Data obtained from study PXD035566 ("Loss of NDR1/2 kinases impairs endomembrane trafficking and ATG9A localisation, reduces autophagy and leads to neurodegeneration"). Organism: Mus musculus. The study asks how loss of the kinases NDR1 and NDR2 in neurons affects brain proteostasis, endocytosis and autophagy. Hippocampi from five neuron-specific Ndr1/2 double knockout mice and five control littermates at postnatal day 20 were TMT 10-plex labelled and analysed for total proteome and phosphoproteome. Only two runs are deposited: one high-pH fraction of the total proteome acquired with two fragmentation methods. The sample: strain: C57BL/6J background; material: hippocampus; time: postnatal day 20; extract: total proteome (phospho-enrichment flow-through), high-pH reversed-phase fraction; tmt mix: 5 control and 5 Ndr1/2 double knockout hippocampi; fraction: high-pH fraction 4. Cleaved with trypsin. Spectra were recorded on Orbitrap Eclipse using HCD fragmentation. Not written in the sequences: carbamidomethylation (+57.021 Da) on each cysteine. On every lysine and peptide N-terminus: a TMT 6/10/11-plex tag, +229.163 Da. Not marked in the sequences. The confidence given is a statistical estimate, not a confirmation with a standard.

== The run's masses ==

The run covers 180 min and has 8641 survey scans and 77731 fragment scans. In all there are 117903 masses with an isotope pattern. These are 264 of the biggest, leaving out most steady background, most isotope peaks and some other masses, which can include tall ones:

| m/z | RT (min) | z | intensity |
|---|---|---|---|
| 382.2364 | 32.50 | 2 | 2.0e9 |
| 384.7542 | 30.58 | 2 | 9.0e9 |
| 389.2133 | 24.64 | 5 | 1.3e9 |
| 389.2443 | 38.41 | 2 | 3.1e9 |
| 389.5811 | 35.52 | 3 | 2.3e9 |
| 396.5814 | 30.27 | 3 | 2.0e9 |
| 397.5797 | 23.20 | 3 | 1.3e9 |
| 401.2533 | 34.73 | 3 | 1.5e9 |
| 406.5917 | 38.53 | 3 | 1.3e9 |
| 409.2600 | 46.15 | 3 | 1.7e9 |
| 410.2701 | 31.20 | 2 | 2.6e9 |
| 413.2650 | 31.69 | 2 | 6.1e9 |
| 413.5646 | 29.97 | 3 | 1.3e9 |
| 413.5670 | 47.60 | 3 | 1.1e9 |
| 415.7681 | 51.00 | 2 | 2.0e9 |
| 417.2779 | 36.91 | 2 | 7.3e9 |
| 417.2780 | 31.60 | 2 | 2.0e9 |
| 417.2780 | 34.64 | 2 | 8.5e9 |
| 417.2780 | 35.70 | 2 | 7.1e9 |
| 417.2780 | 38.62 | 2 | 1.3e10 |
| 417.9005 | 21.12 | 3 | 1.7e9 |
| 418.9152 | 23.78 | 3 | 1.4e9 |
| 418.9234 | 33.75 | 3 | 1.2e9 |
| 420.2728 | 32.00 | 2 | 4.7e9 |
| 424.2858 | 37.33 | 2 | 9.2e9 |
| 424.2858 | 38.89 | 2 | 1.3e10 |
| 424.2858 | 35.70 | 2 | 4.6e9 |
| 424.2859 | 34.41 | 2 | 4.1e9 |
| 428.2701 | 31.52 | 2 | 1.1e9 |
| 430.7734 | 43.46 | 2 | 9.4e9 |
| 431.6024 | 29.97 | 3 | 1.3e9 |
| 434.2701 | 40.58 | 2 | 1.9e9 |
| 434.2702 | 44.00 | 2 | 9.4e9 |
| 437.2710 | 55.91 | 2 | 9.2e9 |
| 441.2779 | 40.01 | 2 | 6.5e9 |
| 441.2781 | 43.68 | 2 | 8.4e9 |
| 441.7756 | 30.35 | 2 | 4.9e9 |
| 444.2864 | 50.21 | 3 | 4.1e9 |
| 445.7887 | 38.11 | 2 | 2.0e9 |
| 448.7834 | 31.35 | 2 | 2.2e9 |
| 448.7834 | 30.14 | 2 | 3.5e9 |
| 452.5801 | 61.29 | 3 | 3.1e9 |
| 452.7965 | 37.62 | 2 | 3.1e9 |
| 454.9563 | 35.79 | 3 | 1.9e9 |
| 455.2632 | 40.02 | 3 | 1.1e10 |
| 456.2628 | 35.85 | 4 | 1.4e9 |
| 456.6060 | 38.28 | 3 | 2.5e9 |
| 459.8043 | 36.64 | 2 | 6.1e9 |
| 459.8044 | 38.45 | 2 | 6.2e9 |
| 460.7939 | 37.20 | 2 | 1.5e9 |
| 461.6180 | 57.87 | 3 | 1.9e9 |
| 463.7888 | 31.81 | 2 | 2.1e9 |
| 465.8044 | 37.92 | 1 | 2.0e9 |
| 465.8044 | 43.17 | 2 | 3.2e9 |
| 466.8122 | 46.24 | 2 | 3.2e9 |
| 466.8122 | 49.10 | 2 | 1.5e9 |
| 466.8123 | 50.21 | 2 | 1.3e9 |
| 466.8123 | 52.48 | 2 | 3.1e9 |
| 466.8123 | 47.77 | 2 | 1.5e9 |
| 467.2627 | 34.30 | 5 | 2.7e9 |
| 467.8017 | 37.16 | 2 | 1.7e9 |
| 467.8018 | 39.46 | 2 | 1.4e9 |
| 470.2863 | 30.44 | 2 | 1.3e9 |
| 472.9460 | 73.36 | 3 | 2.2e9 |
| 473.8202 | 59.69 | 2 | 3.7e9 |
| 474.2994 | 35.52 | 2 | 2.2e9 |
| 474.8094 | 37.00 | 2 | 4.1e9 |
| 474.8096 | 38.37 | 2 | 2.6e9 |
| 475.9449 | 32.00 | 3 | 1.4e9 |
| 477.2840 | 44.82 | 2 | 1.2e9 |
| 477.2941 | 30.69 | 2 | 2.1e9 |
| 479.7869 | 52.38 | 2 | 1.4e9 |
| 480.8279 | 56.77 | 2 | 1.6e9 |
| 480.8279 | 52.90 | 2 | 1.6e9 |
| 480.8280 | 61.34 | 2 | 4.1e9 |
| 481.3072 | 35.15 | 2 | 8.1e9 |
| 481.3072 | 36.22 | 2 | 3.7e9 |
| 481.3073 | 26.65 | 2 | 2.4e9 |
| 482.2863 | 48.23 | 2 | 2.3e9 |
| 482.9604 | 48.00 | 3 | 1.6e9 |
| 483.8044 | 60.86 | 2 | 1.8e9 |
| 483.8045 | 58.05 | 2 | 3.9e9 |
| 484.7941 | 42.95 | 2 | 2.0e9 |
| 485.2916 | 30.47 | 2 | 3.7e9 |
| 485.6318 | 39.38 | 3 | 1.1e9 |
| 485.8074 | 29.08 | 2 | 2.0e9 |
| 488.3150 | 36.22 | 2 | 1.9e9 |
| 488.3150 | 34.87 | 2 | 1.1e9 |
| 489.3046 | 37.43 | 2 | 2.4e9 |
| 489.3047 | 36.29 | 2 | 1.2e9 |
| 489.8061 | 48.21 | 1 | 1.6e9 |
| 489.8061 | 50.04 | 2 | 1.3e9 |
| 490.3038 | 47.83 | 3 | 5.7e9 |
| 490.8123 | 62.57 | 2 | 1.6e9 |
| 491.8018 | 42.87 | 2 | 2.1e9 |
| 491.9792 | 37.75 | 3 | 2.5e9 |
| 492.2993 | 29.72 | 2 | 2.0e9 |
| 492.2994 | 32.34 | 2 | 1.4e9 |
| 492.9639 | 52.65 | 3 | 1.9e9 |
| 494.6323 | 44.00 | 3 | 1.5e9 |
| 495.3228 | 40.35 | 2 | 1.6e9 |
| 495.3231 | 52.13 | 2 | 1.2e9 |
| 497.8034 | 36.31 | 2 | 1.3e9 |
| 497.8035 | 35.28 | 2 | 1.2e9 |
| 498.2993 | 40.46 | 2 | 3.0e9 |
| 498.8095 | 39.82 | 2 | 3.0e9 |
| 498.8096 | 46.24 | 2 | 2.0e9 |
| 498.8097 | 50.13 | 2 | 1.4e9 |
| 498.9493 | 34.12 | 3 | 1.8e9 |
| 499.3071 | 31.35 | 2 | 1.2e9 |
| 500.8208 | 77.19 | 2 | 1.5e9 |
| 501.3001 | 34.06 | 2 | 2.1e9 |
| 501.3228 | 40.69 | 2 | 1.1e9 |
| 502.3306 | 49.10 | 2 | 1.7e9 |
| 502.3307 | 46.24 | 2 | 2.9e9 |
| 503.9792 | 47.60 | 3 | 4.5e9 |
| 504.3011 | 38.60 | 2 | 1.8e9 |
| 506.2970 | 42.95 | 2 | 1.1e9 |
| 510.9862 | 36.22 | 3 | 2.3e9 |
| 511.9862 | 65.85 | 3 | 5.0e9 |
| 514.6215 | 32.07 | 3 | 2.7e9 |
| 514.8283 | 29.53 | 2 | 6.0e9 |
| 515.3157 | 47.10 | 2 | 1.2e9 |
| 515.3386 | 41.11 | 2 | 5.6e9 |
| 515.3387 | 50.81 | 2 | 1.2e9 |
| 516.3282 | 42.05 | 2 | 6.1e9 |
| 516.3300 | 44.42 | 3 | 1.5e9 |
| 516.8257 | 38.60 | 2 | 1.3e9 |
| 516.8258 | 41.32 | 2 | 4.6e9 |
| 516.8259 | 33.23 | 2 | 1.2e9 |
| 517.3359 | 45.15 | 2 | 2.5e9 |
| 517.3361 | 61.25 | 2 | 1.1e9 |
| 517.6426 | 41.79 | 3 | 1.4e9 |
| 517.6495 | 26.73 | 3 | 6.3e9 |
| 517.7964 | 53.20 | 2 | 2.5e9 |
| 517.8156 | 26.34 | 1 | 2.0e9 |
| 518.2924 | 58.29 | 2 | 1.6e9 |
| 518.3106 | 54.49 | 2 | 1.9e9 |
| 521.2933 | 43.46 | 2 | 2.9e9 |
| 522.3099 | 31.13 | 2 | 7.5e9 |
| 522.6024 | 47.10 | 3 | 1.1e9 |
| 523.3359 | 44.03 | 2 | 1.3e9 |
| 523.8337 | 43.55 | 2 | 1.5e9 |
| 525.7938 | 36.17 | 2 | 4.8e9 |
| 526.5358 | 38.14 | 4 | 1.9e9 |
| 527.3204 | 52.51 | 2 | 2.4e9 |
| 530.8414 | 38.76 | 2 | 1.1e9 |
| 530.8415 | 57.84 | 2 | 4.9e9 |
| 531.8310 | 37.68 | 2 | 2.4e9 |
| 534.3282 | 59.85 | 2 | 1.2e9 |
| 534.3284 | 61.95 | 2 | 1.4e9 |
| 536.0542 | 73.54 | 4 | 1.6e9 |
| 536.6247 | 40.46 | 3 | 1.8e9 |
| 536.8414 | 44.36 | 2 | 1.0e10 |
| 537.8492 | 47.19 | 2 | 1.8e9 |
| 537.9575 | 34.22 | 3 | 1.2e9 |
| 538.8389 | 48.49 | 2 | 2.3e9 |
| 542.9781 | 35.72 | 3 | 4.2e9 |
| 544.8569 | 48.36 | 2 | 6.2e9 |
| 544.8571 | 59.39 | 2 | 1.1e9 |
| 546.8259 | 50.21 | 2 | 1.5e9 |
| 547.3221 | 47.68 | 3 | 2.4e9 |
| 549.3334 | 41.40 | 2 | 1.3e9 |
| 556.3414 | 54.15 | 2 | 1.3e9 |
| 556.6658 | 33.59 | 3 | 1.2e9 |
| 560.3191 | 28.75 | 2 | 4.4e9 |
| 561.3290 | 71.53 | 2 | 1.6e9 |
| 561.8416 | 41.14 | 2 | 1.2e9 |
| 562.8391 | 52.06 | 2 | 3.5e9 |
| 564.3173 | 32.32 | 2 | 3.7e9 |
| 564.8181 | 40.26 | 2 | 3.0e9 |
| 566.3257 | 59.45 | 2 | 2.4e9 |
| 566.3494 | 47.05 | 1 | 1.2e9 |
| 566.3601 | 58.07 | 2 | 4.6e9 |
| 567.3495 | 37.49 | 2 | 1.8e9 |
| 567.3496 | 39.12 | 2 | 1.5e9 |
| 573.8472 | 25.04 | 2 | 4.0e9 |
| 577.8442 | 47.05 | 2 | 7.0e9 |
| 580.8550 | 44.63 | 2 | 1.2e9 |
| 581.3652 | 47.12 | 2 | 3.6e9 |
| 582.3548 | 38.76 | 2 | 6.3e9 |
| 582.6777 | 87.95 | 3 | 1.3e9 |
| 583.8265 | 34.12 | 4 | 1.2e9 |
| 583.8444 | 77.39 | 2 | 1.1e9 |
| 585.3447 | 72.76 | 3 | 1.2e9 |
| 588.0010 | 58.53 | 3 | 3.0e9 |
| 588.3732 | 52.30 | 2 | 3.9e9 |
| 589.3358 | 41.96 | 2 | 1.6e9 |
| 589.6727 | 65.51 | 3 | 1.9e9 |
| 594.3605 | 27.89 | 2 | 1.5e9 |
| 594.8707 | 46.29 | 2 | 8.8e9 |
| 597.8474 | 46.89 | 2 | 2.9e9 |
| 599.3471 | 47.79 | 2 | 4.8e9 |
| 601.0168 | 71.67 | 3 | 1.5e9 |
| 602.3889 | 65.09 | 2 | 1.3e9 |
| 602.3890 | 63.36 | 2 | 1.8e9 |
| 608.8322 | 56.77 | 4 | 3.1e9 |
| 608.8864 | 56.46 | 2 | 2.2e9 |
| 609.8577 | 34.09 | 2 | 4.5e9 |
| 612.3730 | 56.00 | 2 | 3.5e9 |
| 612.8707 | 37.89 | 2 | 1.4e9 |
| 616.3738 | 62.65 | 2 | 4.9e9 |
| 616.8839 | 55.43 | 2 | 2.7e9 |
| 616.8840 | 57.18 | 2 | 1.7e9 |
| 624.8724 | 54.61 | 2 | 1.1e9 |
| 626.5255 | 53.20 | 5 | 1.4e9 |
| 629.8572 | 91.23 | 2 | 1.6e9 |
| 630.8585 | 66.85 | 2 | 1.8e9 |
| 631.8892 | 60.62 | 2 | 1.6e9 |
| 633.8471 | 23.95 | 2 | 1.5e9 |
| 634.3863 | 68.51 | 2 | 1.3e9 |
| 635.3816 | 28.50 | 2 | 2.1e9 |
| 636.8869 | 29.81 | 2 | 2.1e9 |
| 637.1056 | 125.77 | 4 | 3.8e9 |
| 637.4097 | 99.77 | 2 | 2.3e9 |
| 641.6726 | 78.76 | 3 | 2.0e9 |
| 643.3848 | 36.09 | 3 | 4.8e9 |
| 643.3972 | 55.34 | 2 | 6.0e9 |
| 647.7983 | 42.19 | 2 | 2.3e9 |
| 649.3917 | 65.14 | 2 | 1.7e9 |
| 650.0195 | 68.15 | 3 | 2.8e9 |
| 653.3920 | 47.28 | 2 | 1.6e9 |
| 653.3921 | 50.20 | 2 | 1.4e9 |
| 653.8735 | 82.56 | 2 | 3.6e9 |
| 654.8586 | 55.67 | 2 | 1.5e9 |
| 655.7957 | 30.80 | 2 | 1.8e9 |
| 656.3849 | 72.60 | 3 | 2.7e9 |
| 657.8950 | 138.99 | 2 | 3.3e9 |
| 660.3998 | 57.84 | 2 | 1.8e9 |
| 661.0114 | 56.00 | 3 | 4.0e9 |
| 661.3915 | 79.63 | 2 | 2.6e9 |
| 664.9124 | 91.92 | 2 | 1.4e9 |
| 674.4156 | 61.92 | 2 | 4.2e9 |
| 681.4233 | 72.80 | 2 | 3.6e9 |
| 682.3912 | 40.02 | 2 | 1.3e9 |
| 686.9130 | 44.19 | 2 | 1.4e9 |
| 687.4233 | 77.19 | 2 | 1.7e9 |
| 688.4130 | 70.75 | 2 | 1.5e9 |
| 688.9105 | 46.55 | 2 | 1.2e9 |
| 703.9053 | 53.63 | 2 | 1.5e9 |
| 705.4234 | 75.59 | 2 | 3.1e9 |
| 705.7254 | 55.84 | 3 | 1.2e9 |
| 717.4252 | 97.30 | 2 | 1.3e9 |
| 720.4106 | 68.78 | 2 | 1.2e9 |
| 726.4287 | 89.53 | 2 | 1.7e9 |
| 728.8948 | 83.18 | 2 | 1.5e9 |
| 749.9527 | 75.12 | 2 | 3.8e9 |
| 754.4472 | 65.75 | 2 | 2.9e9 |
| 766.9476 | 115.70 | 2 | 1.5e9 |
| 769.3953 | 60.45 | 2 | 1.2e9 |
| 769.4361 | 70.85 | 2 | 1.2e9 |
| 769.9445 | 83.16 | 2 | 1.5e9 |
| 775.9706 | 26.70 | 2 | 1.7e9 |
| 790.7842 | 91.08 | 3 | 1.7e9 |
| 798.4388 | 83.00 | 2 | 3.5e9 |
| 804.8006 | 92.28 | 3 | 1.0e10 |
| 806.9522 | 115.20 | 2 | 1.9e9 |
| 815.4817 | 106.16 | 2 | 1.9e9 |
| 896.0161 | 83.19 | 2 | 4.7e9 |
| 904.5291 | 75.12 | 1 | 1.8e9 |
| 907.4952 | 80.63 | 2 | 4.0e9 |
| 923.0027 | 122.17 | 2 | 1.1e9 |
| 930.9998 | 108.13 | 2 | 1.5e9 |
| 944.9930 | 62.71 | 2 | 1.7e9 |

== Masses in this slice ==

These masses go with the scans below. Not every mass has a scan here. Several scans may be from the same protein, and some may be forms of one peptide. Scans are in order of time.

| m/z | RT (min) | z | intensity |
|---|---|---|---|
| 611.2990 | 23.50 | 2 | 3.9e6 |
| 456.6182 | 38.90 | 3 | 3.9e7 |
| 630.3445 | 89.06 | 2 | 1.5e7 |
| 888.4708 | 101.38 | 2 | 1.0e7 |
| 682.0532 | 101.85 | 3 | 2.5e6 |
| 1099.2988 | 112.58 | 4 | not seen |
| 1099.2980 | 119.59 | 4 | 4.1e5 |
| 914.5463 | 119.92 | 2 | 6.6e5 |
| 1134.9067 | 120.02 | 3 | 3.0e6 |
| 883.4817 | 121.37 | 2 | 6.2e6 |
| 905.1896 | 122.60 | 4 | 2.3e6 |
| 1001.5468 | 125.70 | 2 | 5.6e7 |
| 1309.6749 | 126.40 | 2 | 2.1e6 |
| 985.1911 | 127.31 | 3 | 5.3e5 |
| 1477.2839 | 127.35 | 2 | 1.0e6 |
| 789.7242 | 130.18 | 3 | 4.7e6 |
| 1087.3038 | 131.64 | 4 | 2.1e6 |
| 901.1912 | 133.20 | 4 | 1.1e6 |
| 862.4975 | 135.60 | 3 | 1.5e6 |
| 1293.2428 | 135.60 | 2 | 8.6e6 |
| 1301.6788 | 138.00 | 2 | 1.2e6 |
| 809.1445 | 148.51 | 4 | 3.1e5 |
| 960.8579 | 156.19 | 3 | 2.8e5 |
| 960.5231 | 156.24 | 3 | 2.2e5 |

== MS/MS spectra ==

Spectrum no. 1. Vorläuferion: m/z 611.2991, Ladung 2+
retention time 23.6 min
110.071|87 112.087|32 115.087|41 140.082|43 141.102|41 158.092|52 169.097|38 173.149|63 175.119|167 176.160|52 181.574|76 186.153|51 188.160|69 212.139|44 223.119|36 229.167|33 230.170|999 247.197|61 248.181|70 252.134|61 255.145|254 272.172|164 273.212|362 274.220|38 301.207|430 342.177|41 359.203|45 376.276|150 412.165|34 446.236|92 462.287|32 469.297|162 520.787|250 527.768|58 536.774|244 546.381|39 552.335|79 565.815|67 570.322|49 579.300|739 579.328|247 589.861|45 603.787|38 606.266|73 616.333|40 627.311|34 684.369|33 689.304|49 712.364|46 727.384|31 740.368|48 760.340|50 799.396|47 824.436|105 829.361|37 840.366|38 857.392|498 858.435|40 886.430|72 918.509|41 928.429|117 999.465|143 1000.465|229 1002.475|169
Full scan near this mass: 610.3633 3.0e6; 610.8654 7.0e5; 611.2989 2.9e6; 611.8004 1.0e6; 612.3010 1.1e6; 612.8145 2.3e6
ID: APAM(ox)CSSPR - firm, 99%
Annotation:
175.119,y1 +R
272.172,y2 +P
359.203,y3 +S
446.236,y4 +S
606.266,y5 +C
301.207,b1 +A
469.297,b3 +PA
616.333,b4 +M(ox)
158.092,y1-17
255.145,y2-17
342.177,y3-17
689.304,y6-64
760.340,y7-64
857.392,y8-64
552.335,b4-64
712.364,b5-64
799.396,b6-64
886.430,b7-64
273.212,a1
579.300,p-64^2+
112.087,immonium R-17
230.170,whole tag

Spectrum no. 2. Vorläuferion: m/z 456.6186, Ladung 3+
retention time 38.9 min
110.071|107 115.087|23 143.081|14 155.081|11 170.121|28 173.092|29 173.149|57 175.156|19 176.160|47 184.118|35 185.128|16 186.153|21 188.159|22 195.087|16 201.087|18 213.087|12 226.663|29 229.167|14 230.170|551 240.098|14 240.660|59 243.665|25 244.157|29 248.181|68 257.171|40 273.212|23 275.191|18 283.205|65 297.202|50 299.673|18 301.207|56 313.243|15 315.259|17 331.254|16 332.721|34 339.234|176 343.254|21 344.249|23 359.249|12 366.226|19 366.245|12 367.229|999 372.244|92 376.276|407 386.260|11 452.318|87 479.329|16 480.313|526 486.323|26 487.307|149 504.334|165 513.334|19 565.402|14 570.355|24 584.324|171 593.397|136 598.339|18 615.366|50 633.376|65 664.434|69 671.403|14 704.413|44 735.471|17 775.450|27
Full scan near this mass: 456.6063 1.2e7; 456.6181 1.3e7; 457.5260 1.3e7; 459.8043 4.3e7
ID: HILAAEQK - firm, 99%
Annotation:
376.276,y1 +K
504.334,y2 +Q
633.376,y3 +E
704.413,y4 +A
775.450,y5 +A
367.229,b1 +H
184.118,b1^2+
480.313,b2 +I
240.660,b2^2+
593.397,b3 +L
297.202,b3^2+
664.434,b4 +A
332.721,b4^2+
735.471,b5 +A
359.249,y1-17
486.323,y2-18
487.307,y2-17
244.157,y2-17^2+
615.366,y3-18
339.234,a1
452.318,a2
565.402,a3
115.087,internal AA-28
143.081,internal AA
173.092,internal AE-28
185.128,internal LA
201.087,internal AE
110.071,immonium H
230.170,whole tag

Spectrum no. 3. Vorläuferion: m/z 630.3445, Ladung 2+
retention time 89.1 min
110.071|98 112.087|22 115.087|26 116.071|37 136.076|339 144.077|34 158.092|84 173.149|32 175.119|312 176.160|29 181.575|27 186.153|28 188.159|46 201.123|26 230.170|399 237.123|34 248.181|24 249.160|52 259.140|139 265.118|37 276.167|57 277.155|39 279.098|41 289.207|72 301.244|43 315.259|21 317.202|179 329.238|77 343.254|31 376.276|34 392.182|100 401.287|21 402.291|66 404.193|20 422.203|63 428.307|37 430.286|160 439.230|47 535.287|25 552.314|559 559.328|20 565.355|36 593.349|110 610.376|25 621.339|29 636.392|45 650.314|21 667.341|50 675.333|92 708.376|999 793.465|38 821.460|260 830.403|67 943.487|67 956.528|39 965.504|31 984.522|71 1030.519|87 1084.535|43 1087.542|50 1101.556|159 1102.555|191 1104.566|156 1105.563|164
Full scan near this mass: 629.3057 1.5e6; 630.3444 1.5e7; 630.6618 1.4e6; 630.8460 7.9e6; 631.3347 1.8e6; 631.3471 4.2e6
ID: SLYDLYTR - firm, 99%
Annotation:
175.119,y1 +R
276.167,y2 +T
439.230,y3 +Y
552.314,y4 +L
667.341,y5 +D
830.403,y6 +Y
943.487,y7 +L
317.202,b1 +S
430.286,b2 +L
593.349,b3 +Y
708.376,b4 +D
821.460,b5 +L
984.522,b6 +Y
158.092,y1-17
259.140,y2-17
422.203,y3-17
535.287,y4-17
650.314,y5-17
289.207,a1
402.291,a2
565.355,a3
793.465,a5
956.528,a6
621.339,p-18^2+
237.123,internal YT-28
249.160,internal LY-28
265.118,internal YT
277.155,internal LY
279.098,internal YD
392.182,internal LYD
112.087,immonium R-17
136.076,immonium Y
230.170,whole tag

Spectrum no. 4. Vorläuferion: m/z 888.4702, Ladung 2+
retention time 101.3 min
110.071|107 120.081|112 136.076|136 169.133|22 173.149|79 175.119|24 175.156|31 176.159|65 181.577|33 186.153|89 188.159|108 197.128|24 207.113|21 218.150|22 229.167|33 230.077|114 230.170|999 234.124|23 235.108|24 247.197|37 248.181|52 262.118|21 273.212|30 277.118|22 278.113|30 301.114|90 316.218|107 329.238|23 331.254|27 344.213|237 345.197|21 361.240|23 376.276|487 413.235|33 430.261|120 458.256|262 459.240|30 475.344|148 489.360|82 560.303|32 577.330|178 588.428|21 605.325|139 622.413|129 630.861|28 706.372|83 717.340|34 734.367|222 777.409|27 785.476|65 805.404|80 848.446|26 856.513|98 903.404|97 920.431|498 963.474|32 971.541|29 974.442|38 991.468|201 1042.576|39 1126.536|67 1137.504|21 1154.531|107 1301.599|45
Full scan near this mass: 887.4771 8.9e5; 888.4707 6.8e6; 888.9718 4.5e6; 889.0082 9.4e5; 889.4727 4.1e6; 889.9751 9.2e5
ID: NNFEADAYFVK - firm, 99%
Annotation:
376.276,y1 +K
475.344,y2 +V
622.413,y3 +F
785.476,y4 +Y
856.513,y5 +A
971.541,y6 +D
1042.576,y7 +A
344.213,b1 +N
458.256,b2 +N
605.325,b3 +F
734.367,b4 +E
805.404,b5 +A
920.431,b6 +D
991.468,b7 +A
1154.531,b8 +Y
1301.599,b9 +F
717.340,b4-17
903.404,b6-17
974.442,b7-17
1137.504,b8-17
316.218,a1
430.261,a2
577.330,a3
706.372,a4
777.409,a5
963.474,a7
1126.536,a8
207.113,internal AY-28
234.124,internal NF-28
235.108,internal AY
262.118,internal NF
277.118,internal FE
120.081,immonium F
136.076,immonium Y
230.170,whole tag

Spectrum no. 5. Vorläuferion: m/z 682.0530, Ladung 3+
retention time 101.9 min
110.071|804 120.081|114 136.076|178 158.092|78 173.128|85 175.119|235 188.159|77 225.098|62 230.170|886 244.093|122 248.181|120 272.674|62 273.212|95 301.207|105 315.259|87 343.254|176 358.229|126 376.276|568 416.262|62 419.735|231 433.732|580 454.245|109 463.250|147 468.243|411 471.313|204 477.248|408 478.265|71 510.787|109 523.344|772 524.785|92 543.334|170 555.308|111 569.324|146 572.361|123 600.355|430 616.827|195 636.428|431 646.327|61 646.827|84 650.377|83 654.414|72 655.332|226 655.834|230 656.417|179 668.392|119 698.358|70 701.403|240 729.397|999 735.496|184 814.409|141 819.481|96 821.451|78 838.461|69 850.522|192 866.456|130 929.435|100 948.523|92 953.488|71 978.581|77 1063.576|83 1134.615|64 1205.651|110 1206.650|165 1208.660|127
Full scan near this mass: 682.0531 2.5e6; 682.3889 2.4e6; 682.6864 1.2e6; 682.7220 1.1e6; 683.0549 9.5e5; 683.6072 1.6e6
ID: LQEEHSLQDVIFK - firm, 99%
Annotation:
376.276,y1 +K
523.344,y2 +F
636.428,y3 +I
735.496,y4 +V
850.522,y5 +D
978.581,y6 +Q
343.254,b1 +L
471.313,b2 +Q
600.355,b3 +E
729.397,b4 +E
866.456,b5 +H
433.732,b5^2+
953.488,b6 +S
477.248,b6^2+
655.332,b9^2+ +LQD
468.243,b6-18^2+
524.785,b7-18^2+
646.327,b9-18^2+
315.259,a1
572.361,a3
701.403,a4
838.461,a5
225.098,internal HS
244.093,internal QD
110.071,immonium H
120.081,immonium F
230.170,whole tag
646.827,b9-18^2+ isotope
655.834,b9^2+ isotope

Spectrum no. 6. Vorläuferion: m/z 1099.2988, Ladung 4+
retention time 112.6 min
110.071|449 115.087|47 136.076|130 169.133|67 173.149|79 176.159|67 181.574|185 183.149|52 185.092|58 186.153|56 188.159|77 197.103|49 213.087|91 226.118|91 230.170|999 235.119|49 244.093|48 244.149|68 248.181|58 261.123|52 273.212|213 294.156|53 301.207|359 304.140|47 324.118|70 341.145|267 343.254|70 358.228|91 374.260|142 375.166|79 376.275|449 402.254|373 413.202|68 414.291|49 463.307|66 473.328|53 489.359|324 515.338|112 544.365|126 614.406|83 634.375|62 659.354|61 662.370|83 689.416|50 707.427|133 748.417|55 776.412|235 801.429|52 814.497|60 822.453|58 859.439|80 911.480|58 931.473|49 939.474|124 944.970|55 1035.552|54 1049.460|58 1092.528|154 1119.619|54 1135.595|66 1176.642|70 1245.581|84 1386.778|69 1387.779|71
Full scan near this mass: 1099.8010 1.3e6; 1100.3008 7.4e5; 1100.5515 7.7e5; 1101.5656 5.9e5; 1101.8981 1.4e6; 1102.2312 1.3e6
ID: ATPYNYPVPVRDDGNM(ox)PDVPSHPQDPLGPSLDW(diox)LK - speculative, 35%
Annotation:
376.275,y1 +K
489.359,y2 +L
707.427,y3 +W(diox)
822.453,y4 +D
1119.619,y7 +PSL
1176.642,y8 +G
1386.778,y10 +PL
301.207,b1 +A
402.254,b2 +T
662.370,b4 +PY
776.412,b5 +N
939.474,b6 +Y
1135.595,b8 +PV
859.439,b13^2+
944.970,b15^2+ +GN
1092.528,b28^3+
689.416,y3-18
273.212,a1
374.260,a2
634.375,a4
748.417,a5
911.480,a6
185.092,internal PS
213.087,internal PD
226.118,internal PQ
235.119,internal HP
244.093,internal QD
261.123,internal PY
341.145,internal PQD
375.166,internal PYN
413.202,internal PSLD
110.071,immonium H
136.076,immonium Y
230.170,whole tag
1387.779,y10 isotope

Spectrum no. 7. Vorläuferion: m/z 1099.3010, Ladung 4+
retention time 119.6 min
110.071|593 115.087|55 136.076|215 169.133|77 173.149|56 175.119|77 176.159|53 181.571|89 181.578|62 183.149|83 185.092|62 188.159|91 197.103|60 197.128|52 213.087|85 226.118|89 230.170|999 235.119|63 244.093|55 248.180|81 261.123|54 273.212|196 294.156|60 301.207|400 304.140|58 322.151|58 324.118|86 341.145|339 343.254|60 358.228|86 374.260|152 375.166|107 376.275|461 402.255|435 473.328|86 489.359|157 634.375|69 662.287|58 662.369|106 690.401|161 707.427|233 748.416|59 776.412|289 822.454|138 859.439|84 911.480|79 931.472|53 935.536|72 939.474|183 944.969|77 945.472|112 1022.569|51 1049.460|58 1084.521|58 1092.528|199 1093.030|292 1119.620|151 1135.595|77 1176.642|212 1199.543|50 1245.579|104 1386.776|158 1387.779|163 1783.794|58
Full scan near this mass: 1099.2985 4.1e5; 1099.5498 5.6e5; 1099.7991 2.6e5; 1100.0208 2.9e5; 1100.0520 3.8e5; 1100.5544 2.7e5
ID: ATPYNYPVPVRDDGNM(ox)PDVPSHPQDPLGPSLDW(diox)LK - fair, 75%
Annotation:
376.275,y1 +K
489.359,y2 +L
707.427,y3 +W(diox)
822.454,y4 +D
935.536,y5 +L
1022.569,y6 +S
1119.620,y7 +P
1176.642,y8 +G
1386.776,y10 +PL
301.207,b1 +A
402.255,b2 +T
662.369,b4 +PY
776.412,b5 +N
939.474,b6 +Y
1135.595,b8 +PV
859.439,b13^2+
944.969,b15^2+ +GN
1092.528,b28^3+
690.401,y3-17
273.212,a1
374.260,a2
634.375,a4
748.416,a5
911.480,a6
169.133,internal PV-28
185.092,internal PS
197.128,internal PV
213.087,internal PD
226.118,internal PQ
235.119,internal HP
244.093,internal QD
261.123,internal PY
304.140,internal PSH-18
322.151,internal PSH
341.145,internal PQD
375.166,internal PYN
662.287,internal PSHPQD
110.071,immonium H
136.076,immonium Y
230.170,whole tag
945.472,b15^2+ isotope
1387.779,y10 isotope

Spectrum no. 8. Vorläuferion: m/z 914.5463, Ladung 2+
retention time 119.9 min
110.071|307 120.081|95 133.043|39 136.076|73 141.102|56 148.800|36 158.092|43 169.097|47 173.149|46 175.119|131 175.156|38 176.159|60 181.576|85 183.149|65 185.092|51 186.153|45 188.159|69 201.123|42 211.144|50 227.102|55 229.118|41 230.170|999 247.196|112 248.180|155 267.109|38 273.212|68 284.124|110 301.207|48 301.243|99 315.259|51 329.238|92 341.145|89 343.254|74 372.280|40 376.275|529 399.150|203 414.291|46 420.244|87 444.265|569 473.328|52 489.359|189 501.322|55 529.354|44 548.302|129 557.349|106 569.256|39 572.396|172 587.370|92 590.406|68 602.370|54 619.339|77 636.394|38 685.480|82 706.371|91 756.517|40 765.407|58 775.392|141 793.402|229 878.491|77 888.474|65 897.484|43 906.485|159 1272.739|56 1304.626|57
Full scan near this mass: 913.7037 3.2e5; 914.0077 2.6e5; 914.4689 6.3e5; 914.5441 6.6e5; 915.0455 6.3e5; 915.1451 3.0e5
ID: VDIPENVEITLK - firm, 99%
Annotation:
376.275,y1 +K
489.359,y2 +L
590.406,y3 +T
329.238,b1 +V
444.265,b2 +D
557.349,b3 +I
897.484,b6 +PEN
572.396,y3-18
685.480,y4-18
636.394,b4-18
301.243,a1
529.354,a3
341.145,internal PEN
569.256,internal PENVE
230.170,whole tag

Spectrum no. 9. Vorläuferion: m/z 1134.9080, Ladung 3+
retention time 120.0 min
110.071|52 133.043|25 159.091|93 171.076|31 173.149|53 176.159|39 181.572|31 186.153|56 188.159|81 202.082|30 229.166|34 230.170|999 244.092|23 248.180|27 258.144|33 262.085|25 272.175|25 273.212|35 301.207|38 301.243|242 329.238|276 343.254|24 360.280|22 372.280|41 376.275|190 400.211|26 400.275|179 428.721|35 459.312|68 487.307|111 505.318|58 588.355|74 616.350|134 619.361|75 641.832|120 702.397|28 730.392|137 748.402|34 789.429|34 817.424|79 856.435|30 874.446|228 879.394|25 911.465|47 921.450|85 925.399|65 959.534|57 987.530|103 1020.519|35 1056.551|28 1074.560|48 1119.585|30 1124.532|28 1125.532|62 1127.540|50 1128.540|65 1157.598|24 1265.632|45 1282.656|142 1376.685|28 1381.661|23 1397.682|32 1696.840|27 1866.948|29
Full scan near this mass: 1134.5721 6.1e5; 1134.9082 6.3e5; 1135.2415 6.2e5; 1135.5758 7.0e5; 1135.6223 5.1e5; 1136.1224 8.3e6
ID: VASENSGLSTCTVGLWIDAGSRYENEK selected as M+1 - firm, 99%
Annotation:
376.275,y1 +K
505.318,y2 +E
619.361,y3 +N
748.402,y4 +E
911.465,y5 +Y
1282.656,y9
641.832,y9^2+
1397.682,y10 +D
1696.840,y12 +WI
1866.948,y14 +GL
329.238,b1 +V
400.275,b2 +A
487.307,b3 +S
616.350,b4 +E
730.392,b5 +N
817.424,b6 +S
874.446,b7 +G
987.530,b8 +L
1074.560,b9 +S
1265.632,y9-17
856.435,b7-18
1056.551,b9-18
1157.598,b10-18
301.243,a1
372.280,a2
459.312,a3
588.355,a4
702.397,a5
789.429,a6
959.534,a8
202.082,internal NS
244.092,internal EN
258.144,internal SGL
262.085,internal TC
133.043,immonium C(cam)
159.091,immonium W
230.170,whole tag

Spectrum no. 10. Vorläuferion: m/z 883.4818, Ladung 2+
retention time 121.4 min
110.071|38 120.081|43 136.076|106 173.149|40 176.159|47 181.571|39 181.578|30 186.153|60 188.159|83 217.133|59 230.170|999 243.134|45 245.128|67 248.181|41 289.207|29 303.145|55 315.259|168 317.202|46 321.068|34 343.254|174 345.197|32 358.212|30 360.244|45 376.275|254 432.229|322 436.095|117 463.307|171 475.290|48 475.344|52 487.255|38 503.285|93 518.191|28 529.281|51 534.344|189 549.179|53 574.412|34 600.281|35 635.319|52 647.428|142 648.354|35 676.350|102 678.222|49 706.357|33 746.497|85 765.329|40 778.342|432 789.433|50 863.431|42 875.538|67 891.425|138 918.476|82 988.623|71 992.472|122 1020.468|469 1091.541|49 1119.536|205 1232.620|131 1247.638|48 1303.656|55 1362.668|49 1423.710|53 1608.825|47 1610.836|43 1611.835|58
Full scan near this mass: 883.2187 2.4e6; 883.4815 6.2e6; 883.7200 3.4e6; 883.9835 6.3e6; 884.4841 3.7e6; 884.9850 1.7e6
ID: ICCDLEVLASK - firm, 99%
Annotation:
376.275,y1 +K
463.307,y2 +S
534.344,y3 +A
647.428,y4 +L
746.497,y5 +V
875.538,y6 +E
988.623,y7 +L
1423.710,y10 +CCD
343.254,b1 +I
503.285,b2 +C
778.342,b4 +CD
891.425,b5 +L
1020.468,b6 +E
1119.536,b7 +V
1232.620,b8 +L
1303.656,b9 +A
315.259,a1
475.290,a2
635.319,a3
863.431,a5
992.472,a6
1091.541,a7
243.134,internal LE
321.068,internal CC
436.095,internal CCD
518.191,internal CDLE
549.179,internal CCDL
230.170,whole tag

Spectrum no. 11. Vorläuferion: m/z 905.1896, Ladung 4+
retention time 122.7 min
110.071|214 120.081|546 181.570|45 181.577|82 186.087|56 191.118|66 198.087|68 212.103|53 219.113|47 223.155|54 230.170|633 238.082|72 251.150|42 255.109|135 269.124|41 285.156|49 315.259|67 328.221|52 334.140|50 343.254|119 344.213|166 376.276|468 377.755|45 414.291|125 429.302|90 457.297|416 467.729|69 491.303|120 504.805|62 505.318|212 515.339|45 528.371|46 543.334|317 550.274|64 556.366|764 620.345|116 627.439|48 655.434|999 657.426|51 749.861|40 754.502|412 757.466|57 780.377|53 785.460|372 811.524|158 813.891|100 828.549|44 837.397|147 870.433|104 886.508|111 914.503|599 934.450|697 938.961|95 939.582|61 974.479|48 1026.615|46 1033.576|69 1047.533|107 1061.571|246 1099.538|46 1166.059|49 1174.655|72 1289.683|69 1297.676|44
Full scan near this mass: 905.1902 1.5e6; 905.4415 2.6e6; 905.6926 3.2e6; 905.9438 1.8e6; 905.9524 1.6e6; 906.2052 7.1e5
ID: NLVVVGQSAFADFDGDGHM(ox)DHLLPGCEDK - firm, 99%
Annotation:
376.276,y1 +K
491.303,y2 +D
620.345,y3 +E
780.377,y4 +C
837.397,y5 +G
934.450,y6 +P
467.729,y6^2+
1047.533,y7 +L
1297.676,y9 +HL
344.213,b1 +N
457.297,b2 +L
556.366,b3 +V
655.434,b4 +V
754.502,b5 +V
811.524,b6 +G
939.582,b7 +Q
1026.615,b8 +S
429.302,a2
528.371,a3
627.439,a4
186.087,internal GQ
191.118,internal AF-28
219.113,internal AF
223.155,internal HL-28
251.150,internal HL
285.156,internal VGQ
334.140,internal FAD
110.071,immonium H
120.081,immonium F
230.170,whole tag

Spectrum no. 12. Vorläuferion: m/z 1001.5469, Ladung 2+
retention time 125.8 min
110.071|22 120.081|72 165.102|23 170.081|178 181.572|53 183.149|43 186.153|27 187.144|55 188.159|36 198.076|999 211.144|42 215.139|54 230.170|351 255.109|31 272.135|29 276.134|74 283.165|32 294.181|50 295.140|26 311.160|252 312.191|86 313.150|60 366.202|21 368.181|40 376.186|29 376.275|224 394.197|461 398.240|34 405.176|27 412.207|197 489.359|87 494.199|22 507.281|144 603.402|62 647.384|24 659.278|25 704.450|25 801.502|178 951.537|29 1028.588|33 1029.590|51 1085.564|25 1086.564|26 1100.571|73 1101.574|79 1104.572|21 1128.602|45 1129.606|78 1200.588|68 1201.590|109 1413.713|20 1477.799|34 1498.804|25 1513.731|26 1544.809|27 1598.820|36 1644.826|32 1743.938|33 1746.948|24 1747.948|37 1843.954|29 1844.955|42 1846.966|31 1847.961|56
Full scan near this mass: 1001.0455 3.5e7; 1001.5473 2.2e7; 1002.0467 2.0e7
ID: unknown

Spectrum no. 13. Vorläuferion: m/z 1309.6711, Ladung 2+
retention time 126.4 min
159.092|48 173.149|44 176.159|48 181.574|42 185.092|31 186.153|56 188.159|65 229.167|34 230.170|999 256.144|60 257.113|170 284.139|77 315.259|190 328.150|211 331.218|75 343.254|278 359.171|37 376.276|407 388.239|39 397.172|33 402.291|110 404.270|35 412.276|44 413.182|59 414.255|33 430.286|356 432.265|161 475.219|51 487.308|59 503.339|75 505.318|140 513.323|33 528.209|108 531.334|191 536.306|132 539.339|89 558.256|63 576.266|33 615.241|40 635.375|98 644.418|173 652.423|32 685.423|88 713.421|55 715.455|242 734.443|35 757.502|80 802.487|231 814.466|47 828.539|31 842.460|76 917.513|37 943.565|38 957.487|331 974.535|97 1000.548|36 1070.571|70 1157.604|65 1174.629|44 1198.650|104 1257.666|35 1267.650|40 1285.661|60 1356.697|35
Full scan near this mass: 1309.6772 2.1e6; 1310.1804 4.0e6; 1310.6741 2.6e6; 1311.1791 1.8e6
ID: LSPWEDLSQAPTM(ox)DSPLEK - firm, 99%
Annotation:
376.276,y1 +K
505.318,y2 +E
715.455,y4 +PL
802.487,y5 +S
917.513,y6 +D
343.254,b1 +L
430.286,b2 +S
713.421,b4 +PW
842.460,b5 +E
957.487,b6 +D
1070.571,b7 +L
1157.604,b8 +S
1285.661,b9 +Q
1356.697,b10 +A
487.308,y2-18
1000.548,y7-64
1198.650,y9-64
412.276,b2-18
1267.650,b9-18
315.259,a1
402.291,a2
685.423,a4
814.466,a5
1257.666,a9
185.092,internal SP
256.144,internal PW-28
284.139,internal PW
413.182,internal PWE
528.209,internal PWED
159.092,immonium W
230.170,whole tag
Probably co-isolated: TTVLLADM(ox)NDFGTVNEIYK, charge 2, m/z 1309.69; its peaks: b2 432.265, b3 531.334, y2 539.339, b4 644.418, y3 652.423, b5 757.502, b6 828.539, b7 943.565

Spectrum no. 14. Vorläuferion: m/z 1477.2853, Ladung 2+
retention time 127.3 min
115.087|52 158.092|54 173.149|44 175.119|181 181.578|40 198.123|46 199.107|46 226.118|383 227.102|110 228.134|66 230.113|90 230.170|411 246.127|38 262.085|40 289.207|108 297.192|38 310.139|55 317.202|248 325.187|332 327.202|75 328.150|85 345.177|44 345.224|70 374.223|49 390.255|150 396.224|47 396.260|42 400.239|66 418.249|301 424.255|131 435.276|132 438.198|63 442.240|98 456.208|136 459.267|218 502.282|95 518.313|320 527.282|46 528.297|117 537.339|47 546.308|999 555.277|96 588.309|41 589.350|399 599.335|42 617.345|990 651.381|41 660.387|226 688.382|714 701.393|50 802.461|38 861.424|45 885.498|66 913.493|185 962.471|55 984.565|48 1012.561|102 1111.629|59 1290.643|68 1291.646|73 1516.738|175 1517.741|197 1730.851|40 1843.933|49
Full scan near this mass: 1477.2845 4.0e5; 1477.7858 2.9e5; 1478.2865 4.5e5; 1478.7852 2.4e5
ID: STQAAPQVVLNVPETQVTCLENGLR - firm, 99%
Annotation:
175.119,y1 +R
345.224,y3 +GL
459.267,y4 +N
588.309,y5 +E
701.393,y6 +L
861.424,y7 +C
962.471,y8 +T
1290.643,y11 +TQV
1516.738,y13 +PE
317.202,b1 +S
418.249,b2 +T
546.308,b3 +Q
617.345,b4 +A
688.382,b5 +A
913.493,b7 +PQ
1012.561,b8 +V
1111.629,b9 +V
158.092,y1-17
442.240,y4-17
400.239,b2-18
528.297,b3-18
599.335,b4-18
289.207,a1
390.255,a2
518.313,a3
589.350,a4
660.387,a5
885.498,a7
984.565,a8
198.123,internal PQ-28
199.107,internal PE-28
226.118,internal PQ
227.102,internal PE
228.134,internal QV
230.113,internal TQ
262.085,internal TC
310.139,internal PET-18
325.187,internal PQV
327.202,internal QVV
328.150,internal PET
396.224,internal APQV
424.255,internal PQVV
456.208,internal PETQ
537.339,internal PQVVL
555.277,internal PETQV
651.381,internal PQVVLN
230.170,whole tag
1291.646,y11 isotope
1517.741,y13 isotope

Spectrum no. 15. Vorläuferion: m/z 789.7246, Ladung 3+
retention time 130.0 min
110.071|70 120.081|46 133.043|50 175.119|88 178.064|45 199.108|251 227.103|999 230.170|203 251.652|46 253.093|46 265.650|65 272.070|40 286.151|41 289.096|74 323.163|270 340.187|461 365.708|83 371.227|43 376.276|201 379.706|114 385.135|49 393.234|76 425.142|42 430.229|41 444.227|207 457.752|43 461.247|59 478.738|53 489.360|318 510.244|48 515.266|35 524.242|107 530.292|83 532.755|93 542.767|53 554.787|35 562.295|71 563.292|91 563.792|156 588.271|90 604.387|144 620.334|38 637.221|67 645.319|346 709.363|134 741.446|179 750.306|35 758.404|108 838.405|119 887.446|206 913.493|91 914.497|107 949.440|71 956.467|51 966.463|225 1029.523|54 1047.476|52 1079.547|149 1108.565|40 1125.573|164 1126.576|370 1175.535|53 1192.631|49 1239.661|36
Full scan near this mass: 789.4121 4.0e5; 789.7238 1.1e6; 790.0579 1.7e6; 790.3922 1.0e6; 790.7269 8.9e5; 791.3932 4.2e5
ID: YHDLECQLIQEFTSAQR - firm, 99%
Annotation:
175.119,y1 +R
461.247,y4 +SAQ
562.295,y5 +T
709.363,y6 +F
838.405,y7 +E
966.463,y8 +Q
1079.547,y9 +I
1192.631,y10 +L
393.234,b1 +Y
530.292,b2 +H
265.650,b2^2+
645.319,b3 +D
323.163,b3^2+
758.404,b4 +L
379.706,b4^2+
887.446,b5 +E
444.227,b5^2+
1047.476,b6 +C
524.242,b6^2+
1175.535,b7 +Q
588.271,b7^2+
286.151,y2-17
949.440,y8-17
515.266,internal CQLI
110.071,immonium H
120.081,immonium F
133.043,immonium C(cam)
230.170,whole tag

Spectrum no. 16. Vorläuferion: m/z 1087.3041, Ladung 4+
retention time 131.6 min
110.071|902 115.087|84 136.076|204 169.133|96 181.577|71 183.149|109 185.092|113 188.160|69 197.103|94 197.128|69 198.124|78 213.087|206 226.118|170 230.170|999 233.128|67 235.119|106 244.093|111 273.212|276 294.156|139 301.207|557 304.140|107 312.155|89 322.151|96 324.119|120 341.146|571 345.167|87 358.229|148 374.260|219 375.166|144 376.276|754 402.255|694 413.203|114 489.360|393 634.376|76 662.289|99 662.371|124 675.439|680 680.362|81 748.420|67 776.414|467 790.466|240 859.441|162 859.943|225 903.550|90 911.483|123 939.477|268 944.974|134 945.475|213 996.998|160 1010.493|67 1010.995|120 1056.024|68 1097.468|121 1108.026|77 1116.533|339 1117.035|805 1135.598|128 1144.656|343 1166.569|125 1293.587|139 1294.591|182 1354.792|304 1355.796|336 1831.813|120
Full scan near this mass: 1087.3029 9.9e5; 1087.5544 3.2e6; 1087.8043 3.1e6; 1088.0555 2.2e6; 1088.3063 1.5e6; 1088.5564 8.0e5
ID: ATPYNYPVPVRDDGNMPDVPSHPQDPLGPSLDWLK - firm, 99%
Annotation:
376.276,y1 +K
489.360,y2 +L
675.439,y3 +W
790.466,y4 +D
903.550,y5 +L
1144.656,y8 +GPS
1354.792,y10 +PL
301.207,b1 +A
402.255,b2 +T
662.371,b4 +PY
776.414,b5 +N
939.477,b6 +Y
1135.598,b8 +PV
859.441,b13^2+
944.974,b15^2+ +GN
1010.493,b16^2+ +M
1116.533,b18^2+ +PD
1108.026,b18-17^2+
273.212,a1
374.260,a2
634.376,a4
748.420,a5
911.483,a6
169.133,internal PV-28
185.092,internal PS
197.128,internal PV
198.124,internal PQ-28
213.087,internal PD
226.118,internal PQ
235.119,internal HP
244.093,internal QD
304.140,internal PSH-18
312.155,internal PDV
322.151,internal PSH
341.146,internal PQD
375.166,internal PYN
413.203,internal PSLD
662.289,internal PSHPQD
110.071,immonium H
136.076,immonium Y
230.170,whole tag
859.943,b13^2+ isotope
945.475,b15^2+ isotope
1010.995,b16^2+ isotope
1117.035,b18^2+ isotope
1355.796,y10 isotope

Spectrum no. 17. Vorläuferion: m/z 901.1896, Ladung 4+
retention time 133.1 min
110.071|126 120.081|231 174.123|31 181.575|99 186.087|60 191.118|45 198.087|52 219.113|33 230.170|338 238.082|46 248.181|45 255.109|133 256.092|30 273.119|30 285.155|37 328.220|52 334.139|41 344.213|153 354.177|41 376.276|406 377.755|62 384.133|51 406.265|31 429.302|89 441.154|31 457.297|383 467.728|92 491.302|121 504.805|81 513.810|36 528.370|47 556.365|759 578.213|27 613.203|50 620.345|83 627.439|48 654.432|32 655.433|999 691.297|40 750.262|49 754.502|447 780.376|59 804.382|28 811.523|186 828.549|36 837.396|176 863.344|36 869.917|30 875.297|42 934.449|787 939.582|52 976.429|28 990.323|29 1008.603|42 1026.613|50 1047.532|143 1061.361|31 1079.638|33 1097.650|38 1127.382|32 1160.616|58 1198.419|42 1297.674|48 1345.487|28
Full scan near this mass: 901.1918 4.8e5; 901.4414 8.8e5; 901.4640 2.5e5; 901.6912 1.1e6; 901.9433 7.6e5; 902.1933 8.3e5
Relative to scan 11, this peptide measures about 16.00 Da lighter. Recurring here: scan 11's y2, y3, y4, y5, y6, y6^2+, y7 and y9.
ID: NLVVVGQSAFADFDGDGHMDHLLPGCEDK - firm, 99%
Annotation:
376.276,y1 +K
491.302,y2 +D
620.345,y3 +E
780.376,y4 +C
837.396,y5 +G
934.449,y6 +P
467.728,y6^2+
1047.532,y7 +L
1160.616,y8 +L
1297.674,y9 +H
344.213,b1 +N
457.297,b2 +L
556.365,b3 +V
655.433,b4 +V
754.502,b5 +V
811.523,b6 +G
939.582,b7 +Q
1026.613,b8 +S
1097.650,b9 +A
1008.603,b8-18
1079.638,b9-18
429.302,a2
528.370,a3
627.439,a4
186.087,internal GQ
191.118,internal AF-28
219.113,internal AF
255.109,internal GQS-18
273.119,internal GQS
285.155,internal VGQ
334.139,internal FAD
384.133,internal HMD
441.154,internal DGHM
110.071,immonium H
120.081,immonium F
230.170,whole tag

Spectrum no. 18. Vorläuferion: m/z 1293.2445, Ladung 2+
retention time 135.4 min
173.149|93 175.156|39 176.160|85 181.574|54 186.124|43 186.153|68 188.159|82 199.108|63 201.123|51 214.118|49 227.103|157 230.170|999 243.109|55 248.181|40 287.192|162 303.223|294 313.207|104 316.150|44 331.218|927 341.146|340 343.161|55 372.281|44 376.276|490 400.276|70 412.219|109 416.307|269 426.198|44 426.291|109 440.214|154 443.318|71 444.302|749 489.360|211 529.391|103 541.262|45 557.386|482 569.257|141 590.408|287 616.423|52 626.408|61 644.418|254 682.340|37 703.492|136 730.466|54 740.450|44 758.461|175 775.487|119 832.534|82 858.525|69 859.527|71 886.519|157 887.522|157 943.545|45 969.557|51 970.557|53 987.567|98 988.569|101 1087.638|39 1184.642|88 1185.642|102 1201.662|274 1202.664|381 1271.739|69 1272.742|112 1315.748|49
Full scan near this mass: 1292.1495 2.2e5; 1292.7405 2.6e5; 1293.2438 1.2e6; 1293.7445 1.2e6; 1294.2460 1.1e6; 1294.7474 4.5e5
Relative to scan 8, the neutral mass is about 757.40 Da heavier. Shared peaks include scan 8's y1, y2 and y3. Moved by the same mass: scan 8's b2 to 1201.662 (b9 here).
ID: TILSNQTVDIPENVEITLK - firm, 99%
Annotation:
376.276,y1 +K
489.360,y2 +L
590.408,y3 +T
703.492,y4 +I
832.534,y5 +E
1271.739,y9
331.218,b1 +T
444.302,b2 +I
557.386,b3 +L
644.418,b4 +S
758.461,b5 +N
886.519,b6 +Q
987.567,b7 +T
1201.662,b9 +VD
426.291,b2-18
626.408,b4-18
740.450,b5-18
969.557,b7-18
1184.642,b9-17
303.223,a1
416.307,a2
529.391,a3
616.423,a4
730.466,a5
858.525,a6
186.124,internal NV-28
199.108,internal PE-28
201.123,internal LS
214.118,internal NV
227.103,internal PE
243.109,internal NQ
316.150,internal TVD
341.146,internal PEN
343.161,internal ENV
440.214,internal PENV
569.257,internal PENVE
682.340,internal PENVEI
230.170,whole tag
859.527,a6 isotope
887.522,b6 isotope
970.557,b7-18 isotope
988.569,b7 isotope
1185.642,b9-17 isotope
1202.664,b9 isotope

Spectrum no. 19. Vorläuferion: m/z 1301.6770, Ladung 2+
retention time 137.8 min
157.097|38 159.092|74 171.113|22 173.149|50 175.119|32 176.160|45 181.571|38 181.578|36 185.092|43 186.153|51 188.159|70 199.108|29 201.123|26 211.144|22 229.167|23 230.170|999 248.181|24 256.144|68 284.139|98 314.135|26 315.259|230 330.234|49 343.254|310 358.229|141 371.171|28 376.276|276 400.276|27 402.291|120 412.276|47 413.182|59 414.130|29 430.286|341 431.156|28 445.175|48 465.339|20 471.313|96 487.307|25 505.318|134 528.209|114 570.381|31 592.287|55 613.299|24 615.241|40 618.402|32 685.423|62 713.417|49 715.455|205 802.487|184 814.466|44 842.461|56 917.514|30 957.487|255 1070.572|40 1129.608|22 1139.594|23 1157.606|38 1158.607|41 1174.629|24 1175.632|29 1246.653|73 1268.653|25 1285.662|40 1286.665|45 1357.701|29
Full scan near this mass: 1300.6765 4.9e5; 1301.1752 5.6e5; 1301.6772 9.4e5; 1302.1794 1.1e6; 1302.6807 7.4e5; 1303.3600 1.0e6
Against scan 13, this peptide measures about 15.99 Da lighter. Shared peaks include that scan's b7, b8, b9, y1, y2, y4, y5 and y6.
ID: LSPWEDLSQAPTMDSPLEK - firm, 99%
Annotation:
376.276,y1 +K
505.318,y2 +E
618.402,y3 +L
715.455,y4 +P
802.487,y5 +S
917.514,y6 +D
1246.653,y9 +PTM
343.254,b1 +L
430.286,b2 +S
713.417,b4 +PW
842.461,b5 +E
957.487,b6 +D
1070.572,b7 +L
1157.606,b8 +S
1285.662,b9 +Q
487.307,y2-18
412.276,b2-18
1139.594,b8-18
315.259,a1
402.291,a2
685.423,a4
814.466,a5
1129.608,a8
157.097,internal SP-28
171.113,internal PT-28
185.092,internal SP
199.108,internal PT
201.123,internal LS
211.144,internal PL
256.144,internal PW-28
284.139,internal PW
371.171,internal SPW
413.182,internal PWE
431.156,internal WED
445.175,internal PTMD
528.209,internal PWED
159.092,immonium W
230.170,whole tag
1158.607,b8 isotope
1286.665,b9 isotope

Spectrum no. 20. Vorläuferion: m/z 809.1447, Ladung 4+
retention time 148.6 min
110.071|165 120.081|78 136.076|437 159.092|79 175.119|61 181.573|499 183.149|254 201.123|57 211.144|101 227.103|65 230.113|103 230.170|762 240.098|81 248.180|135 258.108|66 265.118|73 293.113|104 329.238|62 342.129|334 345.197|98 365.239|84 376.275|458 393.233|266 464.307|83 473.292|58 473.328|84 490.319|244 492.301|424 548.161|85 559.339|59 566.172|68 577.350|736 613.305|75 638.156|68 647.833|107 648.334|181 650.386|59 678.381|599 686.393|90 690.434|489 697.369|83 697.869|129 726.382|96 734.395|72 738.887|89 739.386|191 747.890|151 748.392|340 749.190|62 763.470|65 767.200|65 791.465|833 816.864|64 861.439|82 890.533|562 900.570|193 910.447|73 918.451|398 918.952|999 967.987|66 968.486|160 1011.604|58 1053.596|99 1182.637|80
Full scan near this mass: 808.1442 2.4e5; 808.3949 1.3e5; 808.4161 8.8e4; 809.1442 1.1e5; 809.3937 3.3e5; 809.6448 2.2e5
ID: no confident match

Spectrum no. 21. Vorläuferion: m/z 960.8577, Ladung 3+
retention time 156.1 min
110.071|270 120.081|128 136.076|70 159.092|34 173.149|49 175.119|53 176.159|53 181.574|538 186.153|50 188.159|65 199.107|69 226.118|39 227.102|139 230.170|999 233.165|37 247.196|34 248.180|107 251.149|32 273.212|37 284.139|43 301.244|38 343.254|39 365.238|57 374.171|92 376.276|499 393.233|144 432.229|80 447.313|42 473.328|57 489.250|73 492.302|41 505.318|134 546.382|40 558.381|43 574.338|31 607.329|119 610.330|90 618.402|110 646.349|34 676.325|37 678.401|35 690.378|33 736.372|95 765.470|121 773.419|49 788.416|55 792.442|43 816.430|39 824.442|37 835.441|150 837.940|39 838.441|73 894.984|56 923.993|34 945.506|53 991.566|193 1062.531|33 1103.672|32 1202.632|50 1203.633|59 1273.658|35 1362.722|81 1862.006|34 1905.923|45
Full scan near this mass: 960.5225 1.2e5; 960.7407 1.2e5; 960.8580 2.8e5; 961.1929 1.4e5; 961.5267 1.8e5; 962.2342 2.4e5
ID: YVDEVIRDAPWTLTPEFLEK selected as M+1 - firm, 99%
Annotation:
376.276,y1 +K
505.318,y2 +E
618.402,y3 +L
765.470,y4 +F
991.566,y6 +PE
393.233,b1 +Y
492.302,b2 +V
607.329,b3 +D
736.372,b4 +E
835.441,b5 +V
610.330,b8^2+ +IRD
837.940,b12^2+
1202.632,b8-17
1273.658,b9-17
365.238,a1
374.171,internal PEF
120.081,immonium F
136.076,immonium Y
159.092,immonium W
230.170,whole tag
838.441,b12^2+ isotope
1203.633,b8-17 isotope

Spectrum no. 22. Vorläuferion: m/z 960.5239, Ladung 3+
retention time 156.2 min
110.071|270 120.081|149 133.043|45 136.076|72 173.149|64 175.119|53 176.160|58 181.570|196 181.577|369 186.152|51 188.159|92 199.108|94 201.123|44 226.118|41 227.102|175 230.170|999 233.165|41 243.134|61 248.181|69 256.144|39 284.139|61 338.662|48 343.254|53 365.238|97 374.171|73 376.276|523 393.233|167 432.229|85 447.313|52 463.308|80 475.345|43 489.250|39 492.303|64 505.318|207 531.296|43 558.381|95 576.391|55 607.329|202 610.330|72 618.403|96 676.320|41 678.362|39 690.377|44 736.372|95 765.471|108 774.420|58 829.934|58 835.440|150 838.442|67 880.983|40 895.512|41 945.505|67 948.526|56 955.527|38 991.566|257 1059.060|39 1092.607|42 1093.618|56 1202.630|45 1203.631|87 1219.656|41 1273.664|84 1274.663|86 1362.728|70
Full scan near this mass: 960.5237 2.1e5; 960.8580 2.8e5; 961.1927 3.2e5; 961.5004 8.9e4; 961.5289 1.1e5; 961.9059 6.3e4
ID: YVDEVIRDAPWTLTPEFLEK - firm, 99%
Annotation:
376.276,y1 +K
505.318,y2 +E
618.403,y3 +L
765.471,y4 +F
991.566,y6 +PE
1092.607,y7 +T
393.233,b1 +Y
492.303,b2 +V
607.329,b3 +D
736.372,b4 +E
835.440,b5 +V
948.526,b6 +I
1219.656,b8 +RD
610.330,b8^2+
1202.630,b8-17
1273.664,b9-17
365.238,a1
374.171,internal PEF
120.081,immonium F
136.076,immonium Y
230.170,whole tag
1093.618,y7 isotope
1274.663,b9-17 isotope

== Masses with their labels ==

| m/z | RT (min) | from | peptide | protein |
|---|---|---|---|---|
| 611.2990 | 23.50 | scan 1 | APAM(ox)CSSPR | Plppr2 (or a close relative) |
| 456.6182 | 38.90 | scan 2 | HILAAEQK | Exoc5 |
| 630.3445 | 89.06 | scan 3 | SLYDLYTR | Exoc5 |
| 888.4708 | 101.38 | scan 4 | NNFEADAYFVK | Itfg1 |
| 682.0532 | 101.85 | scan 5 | LQEEHSLQDVIFK | Ergic2 |
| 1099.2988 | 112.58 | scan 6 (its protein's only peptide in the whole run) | ATPYNYPVPVRDDGNM(ox)PDVPSHPQDPLGPSLDW(diox)LK (only a guess) | Ndufa3, if the peptide is right (rests on one peptide) |
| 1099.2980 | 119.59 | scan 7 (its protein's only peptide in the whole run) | ATPYNYPVPVRDDGNM(ox)PDVPSHPQDPLGPSLDW(diox)LK (uncertain) | Ndufa3, if the peptide is right (rests on one peptide) |
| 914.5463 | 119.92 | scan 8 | VDIPENVEITLK | Rpl9 |
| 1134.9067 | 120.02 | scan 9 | VASENSGLSTCTVGLWIDAGSRYENEK selected as M+1 | Pmpcb |
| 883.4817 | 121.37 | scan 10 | ICCDLEVLASK | Pccb |
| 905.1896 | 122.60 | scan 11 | NLVVVGQSAFADFDGDGHM(ox)DHLLPGCEDK | Itfg1 |
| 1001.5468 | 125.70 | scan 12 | unknown | - |
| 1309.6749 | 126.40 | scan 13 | LSPWEDLSQAPTM(ox)DSPLEK | Plppr2 (or a close relative) |
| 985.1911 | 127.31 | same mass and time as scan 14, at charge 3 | STQAAPQVVLNVPETQVTCLENGLR | Pmpcb |
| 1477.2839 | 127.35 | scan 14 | STQAAPQVVLNVPETQVTCLENGLR | Pmpcb |
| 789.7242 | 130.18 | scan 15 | YHDLECQLIQEFTSAQR | Exoc5 |
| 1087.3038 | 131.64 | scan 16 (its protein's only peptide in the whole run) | ATPYNYPVPVRDDGNMPDVPSHPQDPLGPSLDWLK | Ndufa3 (rests on one peptide) |
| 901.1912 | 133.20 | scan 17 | NLVVVGQSAFADFDGDGHMDHLLPGCEDK | Itfg1 |
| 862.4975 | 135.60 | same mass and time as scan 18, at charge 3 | TILSNQTVDIPENVEITLK | Rpl9 |
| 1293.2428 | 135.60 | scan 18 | TILSNQTVDIPENVEITLK | Rpl9 |
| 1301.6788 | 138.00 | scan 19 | LSPWEDLSQAPTMDSPLEK | Plppr2 (or a close relative) |
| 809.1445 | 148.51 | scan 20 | unknown | - |
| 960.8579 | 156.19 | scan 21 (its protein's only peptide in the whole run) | YVDEVIRDAPWTLTPEFLEK selected as M+1 | Pcyt1b (rests on one peptide) |
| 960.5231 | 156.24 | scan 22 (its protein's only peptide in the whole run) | YVDEVIRDAPWTLTPEFLEK | Pcyt1b (rests on one peptide) |

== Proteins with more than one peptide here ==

- Scans 1, 13 and 19: 2 peptides of Isoform 2 of Phospholipid phosphatase-related protein type 2 (Plppr2, Q8VCY8-2). These scans cover residues 298-316 and 358-366 of its 452 residues. Each could also come from a close relative.
- Scans 2, 3 and 15: 3 peptides of Exocyst complex component 5 (Exoc5, Q3TPX4). These scans cover residues 189-205, 306-313 and 549-556 of its 708 residues.
- Scans 4, 11 and 17: 2 peptides of T-cell immunomodulatory protein (Itfg1, Q99KW9). These scans cover residues 253-281 and 429-439 of its 610 residues.
- Scans 8 and 18: 2 peptides of Large ribosomal subunit protein uL6 (Rpl9, P51410). These scans cover residues 3-21 of its 192 residues.
- Scans 9 and 14: 2 peptides of Mitochondrial-processing peptidase subunit beta (Pmpcb, Q9CXT8). These scans cover residues 44-95 of its 489 residues.